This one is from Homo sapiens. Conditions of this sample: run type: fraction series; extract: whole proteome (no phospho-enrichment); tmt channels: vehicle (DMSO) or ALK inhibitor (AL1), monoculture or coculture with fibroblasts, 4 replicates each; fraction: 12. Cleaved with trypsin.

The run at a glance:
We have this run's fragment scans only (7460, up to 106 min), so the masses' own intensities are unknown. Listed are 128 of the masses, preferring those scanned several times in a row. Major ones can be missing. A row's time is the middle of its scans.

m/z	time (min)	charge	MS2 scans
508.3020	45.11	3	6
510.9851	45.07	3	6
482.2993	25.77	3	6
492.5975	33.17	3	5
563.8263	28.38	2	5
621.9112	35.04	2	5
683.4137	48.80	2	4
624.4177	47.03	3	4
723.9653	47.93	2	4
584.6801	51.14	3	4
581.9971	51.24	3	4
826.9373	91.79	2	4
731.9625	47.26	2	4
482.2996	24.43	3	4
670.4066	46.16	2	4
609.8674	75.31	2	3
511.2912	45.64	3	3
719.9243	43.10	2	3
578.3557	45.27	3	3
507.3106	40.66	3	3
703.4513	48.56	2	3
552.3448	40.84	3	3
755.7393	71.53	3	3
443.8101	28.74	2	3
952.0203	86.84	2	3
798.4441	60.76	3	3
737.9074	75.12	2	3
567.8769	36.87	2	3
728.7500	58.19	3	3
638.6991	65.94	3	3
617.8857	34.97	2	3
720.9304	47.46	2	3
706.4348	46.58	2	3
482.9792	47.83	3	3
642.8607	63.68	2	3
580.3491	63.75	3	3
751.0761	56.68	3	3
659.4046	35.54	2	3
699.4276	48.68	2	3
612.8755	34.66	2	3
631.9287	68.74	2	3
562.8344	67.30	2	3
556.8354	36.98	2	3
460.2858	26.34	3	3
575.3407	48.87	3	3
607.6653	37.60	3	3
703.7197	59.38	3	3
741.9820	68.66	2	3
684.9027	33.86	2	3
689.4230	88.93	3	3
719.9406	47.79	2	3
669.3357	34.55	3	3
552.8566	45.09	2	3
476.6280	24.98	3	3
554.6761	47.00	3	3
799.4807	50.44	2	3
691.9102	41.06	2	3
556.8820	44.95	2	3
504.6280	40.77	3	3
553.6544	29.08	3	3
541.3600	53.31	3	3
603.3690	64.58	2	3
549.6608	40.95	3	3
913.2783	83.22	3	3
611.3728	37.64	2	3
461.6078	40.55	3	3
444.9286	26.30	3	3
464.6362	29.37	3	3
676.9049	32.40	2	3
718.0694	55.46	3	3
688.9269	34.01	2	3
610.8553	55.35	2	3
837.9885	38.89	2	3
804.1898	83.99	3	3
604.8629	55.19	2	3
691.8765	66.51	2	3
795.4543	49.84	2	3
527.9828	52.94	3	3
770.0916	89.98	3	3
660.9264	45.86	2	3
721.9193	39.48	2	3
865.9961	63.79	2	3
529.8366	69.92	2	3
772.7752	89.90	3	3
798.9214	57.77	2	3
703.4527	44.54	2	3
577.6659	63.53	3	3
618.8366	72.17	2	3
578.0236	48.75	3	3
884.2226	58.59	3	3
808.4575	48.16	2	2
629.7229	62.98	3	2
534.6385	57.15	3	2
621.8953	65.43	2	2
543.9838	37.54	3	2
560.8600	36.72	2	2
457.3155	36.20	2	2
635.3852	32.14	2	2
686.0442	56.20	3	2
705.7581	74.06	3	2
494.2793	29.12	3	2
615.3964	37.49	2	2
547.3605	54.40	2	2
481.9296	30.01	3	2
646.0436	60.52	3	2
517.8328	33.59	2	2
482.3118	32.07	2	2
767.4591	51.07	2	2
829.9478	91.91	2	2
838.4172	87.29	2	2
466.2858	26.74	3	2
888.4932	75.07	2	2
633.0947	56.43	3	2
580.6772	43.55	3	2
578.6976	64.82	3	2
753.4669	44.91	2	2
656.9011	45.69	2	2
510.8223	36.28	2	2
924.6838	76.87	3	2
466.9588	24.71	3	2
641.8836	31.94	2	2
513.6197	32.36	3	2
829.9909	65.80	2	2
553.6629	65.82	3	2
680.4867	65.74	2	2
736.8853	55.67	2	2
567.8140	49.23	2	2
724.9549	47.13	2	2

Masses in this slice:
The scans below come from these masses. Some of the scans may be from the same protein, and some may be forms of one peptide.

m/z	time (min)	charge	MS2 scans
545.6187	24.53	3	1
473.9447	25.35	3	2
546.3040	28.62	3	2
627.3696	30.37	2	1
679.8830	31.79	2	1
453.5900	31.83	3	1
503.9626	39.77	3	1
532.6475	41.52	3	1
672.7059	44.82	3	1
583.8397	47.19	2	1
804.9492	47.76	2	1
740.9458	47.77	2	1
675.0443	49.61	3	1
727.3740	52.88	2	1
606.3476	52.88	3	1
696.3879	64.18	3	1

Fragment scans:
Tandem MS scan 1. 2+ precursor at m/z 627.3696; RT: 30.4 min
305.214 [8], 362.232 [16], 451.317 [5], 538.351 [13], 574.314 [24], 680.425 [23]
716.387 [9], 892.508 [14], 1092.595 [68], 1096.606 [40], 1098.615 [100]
Best hit: (+304.21)-GPDAASK(+304.21)
ID confidence: confident, 99%
Protein: 26S proteasome regulatory subunit 4 (PSMC1, P62191)
Ion assignments: 305.214 [intact tag], 362.232 [b1], 451.317 [y1], 538.351 [y2], 574.314 [b3], 680.425 [y4], 716.387 [b5], 892.508 [y6]

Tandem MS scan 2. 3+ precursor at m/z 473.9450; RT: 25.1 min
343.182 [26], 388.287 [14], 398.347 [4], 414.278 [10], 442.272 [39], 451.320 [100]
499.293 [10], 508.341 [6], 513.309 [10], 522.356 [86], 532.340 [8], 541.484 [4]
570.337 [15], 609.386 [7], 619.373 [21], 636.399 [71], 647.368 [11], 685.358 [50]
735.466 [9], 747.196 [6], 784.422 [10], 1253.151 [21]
Best hit: (+304.21)-HGADVNAK(+304.21)
ID confidence: confident, 99%
Protein: GA-binding protein subunit beta-1 (GABPB1, Q06547)
Ion assignments: 343.182 [b4++], 414.278 [a1], 442.272 [b1], 451.320 [y1], 499.293 [b2], 522.356 [y2], 619.373 [y3-NH3], 636.399 [y3], 685.358 [b4], 735.466 [y4], 784.422 [b5]

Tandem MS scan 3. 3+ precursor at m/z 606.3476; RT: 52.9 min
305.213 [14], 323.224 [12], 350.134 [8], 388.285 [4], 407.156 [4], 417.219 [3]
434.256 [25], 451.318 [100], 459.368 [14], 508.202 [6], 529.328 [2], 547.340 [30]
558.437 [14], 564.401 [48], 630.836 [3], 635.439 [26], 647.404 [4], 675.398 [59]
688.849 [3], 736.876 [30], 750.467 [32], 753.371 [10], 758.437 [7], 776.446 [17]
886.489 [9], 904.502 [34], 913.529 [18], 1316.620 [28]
Best hit: (+304.21)-ELQTQYDALK(+304.21)
ID confidence: confident, 99%
Protein: Unconventional myosin-XVIIIa (MYO18A, Q92614)
Ion assignments: 305.213 [intact tag], 350.134 [YDA internal], 407.156 [QYD internal], 434.256 [b1], 451.318 [y1], 508.202 [TQYD internal], 529.328 [b2-H2O], 547.340 [b2], 564.401 [y2], 635.439 [y3], 647.404 [a3], 675.398 [b3], 750.467 [y4], 758.437 [b4-H2O], 776.446 [b4], 886.489 [b5-H2O], 904.502 [b5], 913.529 [y5]

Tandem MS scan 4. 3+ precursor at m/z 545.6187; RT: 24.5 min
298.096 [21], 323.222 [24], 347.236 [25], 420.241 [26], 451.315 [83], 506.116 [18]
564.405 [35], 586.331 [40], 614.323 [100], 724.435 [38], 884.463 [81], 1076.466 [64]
Best hit: (+304.21)-DGHHC(+57.02)C(+57.02)LK(+304.21)
ID confidence: confident, 99%
Protein: Four and a half LIM domains protein 1 (FHL1, Q13642)
Ion assignments: 298.096 [HC(+57.02) internal], 420.241 [b1], 564.405 [y2], 586.331 [a3], 614.323 [b3], 724.435 [y3], 884.463 [y4]

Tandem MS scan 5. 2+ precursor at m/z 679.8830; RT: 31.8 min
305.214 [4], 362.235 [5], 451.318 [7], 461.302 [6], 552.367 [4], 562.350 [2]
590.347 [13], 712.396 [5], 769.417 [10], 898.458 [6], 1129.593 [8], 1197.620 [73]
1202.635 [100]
Best hit: (+304.21)-GVEGC(+57.02)TK(+304.21)
ID confidence: confident, 99%
Protein: CD81 antigen (CD81, P60033)
Ion assignments: 305.214 [intact tag], 362.235 [b1], 451.318 [y1], 461.302 [b2], 552.367 [y2], 562.350 [a3], 590.347 [b3], 712.396 [y3], 769.417 [y4], 898.458 [y5]

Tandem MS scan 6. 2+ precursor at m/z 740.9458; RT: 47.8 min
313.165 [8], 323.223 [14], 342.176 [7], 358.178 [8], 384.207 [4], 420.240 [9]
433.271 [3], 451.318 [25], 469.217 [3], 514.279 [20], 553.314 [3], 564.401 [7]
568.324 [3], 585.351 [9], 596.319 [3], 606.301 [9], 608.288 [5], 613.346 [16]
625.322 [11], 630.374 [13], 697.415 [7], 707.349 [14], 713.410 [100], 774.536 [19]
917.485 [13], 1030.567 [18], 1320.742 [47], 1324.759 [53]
Best hit: (+304.21)-DGETPLIK(+304.21)
ID confidence: confident, 99%
Protein: Kinase D-interacting substrate of 220 kDa (KIDINS220, Q9ULH0)
Ion assignments: 420.240 [b1], 451.318 [y1], 564.401 [y2], 606.301 [b3], 707.349 [b4], 774.536 [y4], 917.485 [b6], 1030.567 [b7]

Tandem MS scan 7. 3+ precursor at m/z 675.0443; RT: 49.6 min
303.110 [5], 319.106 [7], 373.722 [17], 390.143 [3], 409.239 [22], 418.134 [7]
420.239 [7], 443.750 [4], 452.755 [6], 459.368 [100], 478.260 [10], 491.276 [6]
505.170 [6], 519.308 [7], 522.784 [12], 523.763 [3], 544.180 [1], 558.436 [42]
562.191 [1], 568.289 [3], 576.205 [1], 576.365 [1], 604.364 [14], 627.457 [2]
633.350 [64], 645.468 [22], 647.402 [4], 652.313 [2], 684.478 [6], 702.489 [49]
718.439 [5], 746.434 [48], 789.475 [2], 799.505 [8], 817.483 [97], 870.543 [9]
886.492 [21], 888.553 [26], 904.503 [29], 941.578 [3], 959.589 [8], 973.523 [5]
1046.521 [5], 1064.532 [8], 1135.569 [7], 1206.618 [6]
Best hit: (+304.21)-DVVQAYPEVRIVLMS
ID confidence: likely, 65%
Protein: ATP-dependent RNA helicase A (DHX9, Q08211), if the peptide is right
Ion assignments: 420.239 [b1], 519.308 [b2], 718.439 [y6], 746.434 [b4], 789.475 [a5], 817.483 [b5], 1206.618 [b8]

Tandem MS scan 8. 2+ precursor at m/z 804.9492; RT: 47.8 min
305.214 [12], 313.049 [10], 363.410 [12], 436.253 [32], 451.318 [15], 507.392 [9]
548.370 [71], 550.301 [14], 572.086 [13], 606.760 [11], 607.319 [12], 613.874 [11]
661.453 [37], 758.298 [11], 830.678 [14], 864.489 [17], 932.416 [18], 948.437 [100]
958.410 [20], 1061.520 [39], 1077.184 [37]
Best hit: (+304.21)-MNGPEDLPK(+304.21)
ID confidence: confident, 99%
Protein: Thioredoxin reductase 1, cytoplasmic (TXNRD1, Q16881)
Ion assignments: 305.214 [intact tag], 436.253 [b1], 451.318 [y1], 548.370 [y2], 550.301 [b2], 607.319 [b3], 661.453 [y3], 948.437 [b6], 1061.520 [b7]

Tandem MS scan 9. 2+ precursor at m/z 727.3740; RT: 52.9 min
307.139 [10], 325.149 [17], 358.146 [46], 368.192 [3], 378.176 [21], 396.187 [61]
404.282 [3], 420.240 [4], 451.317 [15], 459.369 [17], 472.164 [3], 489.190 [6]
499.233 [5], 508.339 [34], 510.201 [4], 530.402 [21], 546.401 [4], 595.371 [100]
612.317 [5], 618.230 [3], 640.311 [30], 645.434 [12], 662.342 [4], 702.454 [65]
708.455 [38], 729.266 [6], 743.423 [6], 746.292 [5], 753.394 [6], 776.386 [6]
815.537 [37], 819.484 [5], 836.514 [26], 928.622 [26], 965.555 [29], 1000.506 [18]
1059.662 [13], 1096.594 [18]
Best hit: NGWMEQISGK(+304.21)
ID confidence: confident, 99%
Protein: Heterochromatin protein 1-binding protein 3 (HP1BP3, Q5SSJ5)
Ion assignments: 358.146 [b3], 451.317 [y1], 472.164 [b4-NH3], 489.190 [b4], 508.339 [y2], 595.371 [y3], 618.230 [b5], 708.455 [y4], 729.266 [b6-NH3], 746.292 [b6], 819.484 [y5-NH3], 836.514 [y5], 965.555 [y6], 1096.594 [y7]

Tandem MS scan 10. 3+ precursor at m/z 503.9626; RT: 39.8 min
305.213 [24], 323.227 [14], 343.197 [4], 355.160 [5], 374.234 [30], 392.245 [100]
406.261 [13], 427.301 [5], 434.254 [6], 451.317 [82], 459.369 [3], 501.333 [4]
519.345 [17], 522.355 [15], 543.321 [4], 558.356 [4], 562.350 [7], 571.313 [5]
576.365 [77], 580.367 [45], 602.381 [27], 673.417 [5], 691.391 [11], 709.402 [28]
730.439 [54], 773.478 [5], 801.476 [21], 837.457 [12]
Best hit: (+304.21)-TLGPGAEEK(+304.21)
ID confidence: confident, 99%
Protein: Pleckstrin homology domain-containing family A member 5 (PLEKHA5, Q9HAU0)
Ion assignments: 305.213 [intact tag], 355.160 [PGAE internal], 406.261 [b1], 451.317 [y1], 501.333 [b2-H2O], 519.345 [b2], 558.356 [b3-H2O], 562.350 [y2-H2O], 576.365 [b3], 673.417 [b4], 691.391 [y3-H2O], 709.402 [y3], 730.439 [b5], 773.478 [a6], 801.476 [b6], 837.457 [y5]

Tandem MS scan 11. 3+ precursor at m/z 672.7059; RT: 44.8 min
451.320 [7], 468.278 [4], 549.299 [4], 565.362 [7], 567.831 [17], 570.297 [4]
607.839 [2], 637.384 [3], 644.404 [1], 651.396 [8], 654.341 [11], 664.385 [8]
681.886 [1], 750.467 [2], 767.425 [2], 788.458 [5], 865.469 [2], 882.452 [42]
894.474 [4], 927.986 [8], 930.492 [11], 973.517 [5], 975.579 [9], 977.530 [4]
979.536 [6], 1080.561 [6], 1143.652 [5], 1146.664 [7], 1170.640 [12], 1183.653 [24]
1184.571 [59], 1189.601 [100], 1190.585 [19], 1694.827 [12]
Best hit: (+304.21)-YADIDIRGQDNK(+304.21)
ID confidence: confident, 99%
Protein: Kinase D-interacting substrate of 220 kDa (KIDINS220, Q9ULH0)
Ion assignments: 451.320 [y1], 468.278 [b1], 565.362 [y2], 567.831 [y7++], 654.341 [b3], 681.886 [y9++], 767.425 [b4], 865.469 [y5], 882.452 [b5], 977.530 [b6-H2O]

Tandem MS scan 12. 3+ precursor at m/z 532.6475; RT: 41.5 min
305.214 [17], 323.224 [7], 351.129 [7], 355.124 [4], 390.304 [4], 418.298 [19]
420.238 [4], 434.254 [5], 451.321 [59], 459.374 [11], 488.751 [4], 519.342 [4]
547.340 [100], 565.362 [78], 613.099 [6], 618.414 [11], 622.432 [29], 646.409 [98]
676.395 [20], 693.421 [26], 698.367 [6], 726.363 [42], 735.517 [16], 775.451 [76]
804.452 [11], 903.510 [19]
Best hit: (+304.21)-LEVEQQNK(+304.21)
ID confidence: confident, 99%
Protein: Unconventional myosin-XVIIIa (MYO18A, Q92614)
Ion assignments: 305.214 [intact tag], 390.304 [a1], 418.298 [b1], 451.321 [y1], 519.342 [a2], 547.340 [b2], 565.362 [y2], 618.414 [a3], 646.409 [b3], 676.395 [y3-NH3], 693.421 [y3], 775.451 [b4], 804.452 [y4-NH3], 903.510 [b5]

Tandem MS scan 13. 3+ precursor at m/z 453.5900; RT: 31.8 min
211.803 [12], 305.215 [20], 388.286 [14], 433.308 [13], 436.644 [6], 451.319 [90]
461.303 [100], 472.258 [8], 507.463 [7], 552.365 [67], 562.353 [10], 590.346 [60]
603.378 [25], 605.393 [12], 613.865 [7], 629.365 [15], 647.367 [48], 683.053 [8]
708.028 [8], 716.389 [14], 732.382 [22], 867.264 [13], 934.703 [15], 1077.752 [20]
Same neutral mass as scan 5, at another charge and at about the same time. Shared peaks include scan 5's b2, b3, y1 and y2.
Best hit: (+304.21)-GVEGC(+57.02)TK(+304.21)
ID confidence: confident, 98%
Protein: CD81 antigen (CD81, P60033)
Ion assignments: 305.215 [intact tag], 433.308 [a2], 451.319 [y1], 461.303 [b2], 552.365 [y2], 562.353 [a3], 590.346 [b3], 647.367 [b4]

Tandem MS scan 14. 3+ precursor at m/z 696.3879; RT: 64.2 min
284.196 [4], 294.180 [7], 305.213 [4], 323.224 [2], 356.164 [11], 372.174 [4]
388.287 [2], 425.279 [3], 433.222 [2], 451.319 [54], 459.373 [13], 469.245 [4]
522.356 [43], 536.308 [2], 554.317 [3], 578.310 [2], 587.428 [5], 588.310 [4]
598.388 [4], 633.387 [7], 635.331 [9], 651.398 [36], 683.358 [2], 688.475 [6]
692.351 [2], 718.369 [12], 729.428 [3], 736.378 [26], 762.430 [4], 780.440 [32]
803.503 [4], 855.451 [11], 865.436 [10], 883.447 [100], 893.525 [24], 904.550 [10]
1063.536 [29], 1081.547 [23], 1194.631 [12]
Best hit: (+304.21)-NSETFPTILEEAK(+304.21)
ID confidence: confident, 99%
Protein: Protein diaphanous homolog 1 (DIAPH1, O60610)
Ion assignments: 305.213 [intact tag], 372.174 [LEE internal], 451.319 [y1], 522.356 [y2], 554.317 [PTILE internal], 633.387 [y3-H2O], 635.331 [b3], 651.398 [y3], 683.358 [PTILEE internal], 718.369 [b4-H2O], 736.378 [b4], 762.430 [y4-H2O], 780.440 [y4], 855.451 [a5], 865.436 [b5-H2O], 883.447 [b5], 893.525 [y5], 1063.536 [b7-H2O], 1081.547 [b7], 1194.631 [b8]

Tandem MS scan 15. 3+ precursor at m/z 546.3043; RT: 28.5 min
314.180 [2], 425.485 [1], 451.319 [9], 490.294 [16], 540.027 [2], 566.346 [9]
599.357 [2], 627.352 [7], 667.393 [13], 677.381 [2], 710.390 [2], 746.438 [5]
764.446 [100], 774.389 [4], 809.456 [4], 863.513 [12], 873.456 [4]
Best hit: (+304.21)-GAGHM(+15.99)VPTDK(+304.21)
ID confidence: confident, 99%
Protein: Lysosomal protective protein (CTSA, P10619)
Ion assignments: 314.180 [b4++], 451.319 [y1], 490.294 [b3], 566.346 [y2], 599.357 [a4], 627.352 [b4], 667.393 [y3], 710.390 [b5-CH4SO], 746.438 [y4-H2O], 764.446 [y4], 774.389 [b5], 809.456 [b6-CH4SO], 863.513 [y5], 873.456 [b6]

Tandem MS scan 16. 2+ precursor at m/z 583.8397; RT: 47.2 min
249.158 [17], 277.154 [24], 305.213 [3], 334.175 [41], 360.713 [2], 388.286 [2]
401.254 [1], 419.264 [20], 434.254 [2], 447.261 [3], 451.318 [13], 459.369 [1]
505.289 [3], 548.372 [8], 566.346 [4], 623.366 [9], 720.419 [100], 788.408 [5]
Best hit: YLGIPGDK(+304.21)
ID confidence: confident, 99%
Protein: Thioredoxin reductase 1, cytoplasmic (TXNRD1, Q16881)
Ion assignments: 249.158 [a2], 277.154 [b2], 305.213 [intact tag], 334.175 [b3], 360.713 [y4++], 419.264 [a4], 447.261 [b4], 451.318 [y1], 566.346 [y2], 623.366 [y3], 720.419 [y4]

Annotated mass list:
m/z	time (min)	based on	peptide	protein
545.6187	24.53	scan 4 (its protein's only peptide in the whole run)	(+304.21)-DGHHC(+57.02)C(+57.02)LK(+304.21)	FHL1 (rests on one peptide)
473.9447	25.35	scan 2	(+304.21)-HGADVNAK(+304.21)	GABPB1
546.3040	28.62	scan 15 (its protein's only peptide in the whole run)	(+304.21)-GAGHM(+15.99)VPTDK(+304.21)	CTSA (rests on one peptide)
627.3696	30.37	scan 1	(+304.21)-GPDAASK(+304.21)	PSMC1
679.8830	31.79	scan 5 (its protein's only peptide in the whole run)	(+304.21)-GVEGC(+57.02)TK(+304.21)	CD81 (rests on one peptide)
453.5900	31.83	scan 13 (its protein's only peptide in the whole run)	(+304.21)-GVEGC(+57.02)TK(+304.21)	CD81 (rests on one peptide)
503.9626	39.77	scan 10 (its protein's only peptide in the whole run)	(+304.21)-TLGPGAEEK(+304.21)	PLEKHA5 (rests on one peptide)
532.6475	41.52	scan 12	(+304.21)-LEVEQQNK(+304.21)	MYO18A
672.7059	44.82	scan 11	(+304.21)-YADIDIRGQDNK(+304.21)	KIDINS220
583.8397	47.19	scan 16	YLGIPGDK(+304.21)	TXNRD1
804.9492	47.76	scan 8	(+304.21)-MNGPEDLPK(+304.21)	TXNRD1
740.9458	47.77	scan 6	(+304.21)-DGETPLIK(+304.21)	KIDINS220
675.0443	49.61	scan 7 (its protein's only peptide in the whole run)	(+304.21)-DVVQAYPEVRIVLMS (uncertain)	DHX9, if the peptide is right (rests on one peptide)
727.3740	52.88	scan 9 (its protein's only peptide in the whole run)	NGWMEQISGK(+304.21)	HP1BP3 (rests on one peptide)
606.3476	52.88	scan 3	(+304.21)-ELQTQYDALK(+304.21)	MYO18A
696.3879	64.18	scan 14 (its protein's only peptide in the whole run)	(+304.21)-NSETFPTILEEAK(+304.21)	DIAPH1 (rests on one peptide)

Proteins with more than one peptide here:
- Scans 3 and 12: 2 peptides of Unconventional myosin-XVIIIa (MYO18A, Q92614). These scans cover residues 1328-1337 and 1397-1404 of its 2054 residues.
- Scans 6 and 11: 2 peptides of Kinase D-interacting substrate of 220 kDa (KIDINS220, Q9ULH0). These scans cover residues 292-303 and 334-341 of its 1771 residues.
- Scans 8 and 16: 2 peptides of Thioredoxin reductase 1, cytoplasmic (TXNRD1, Q16881). These scans cover residues 151-159 and 317-324 of its 649 residues.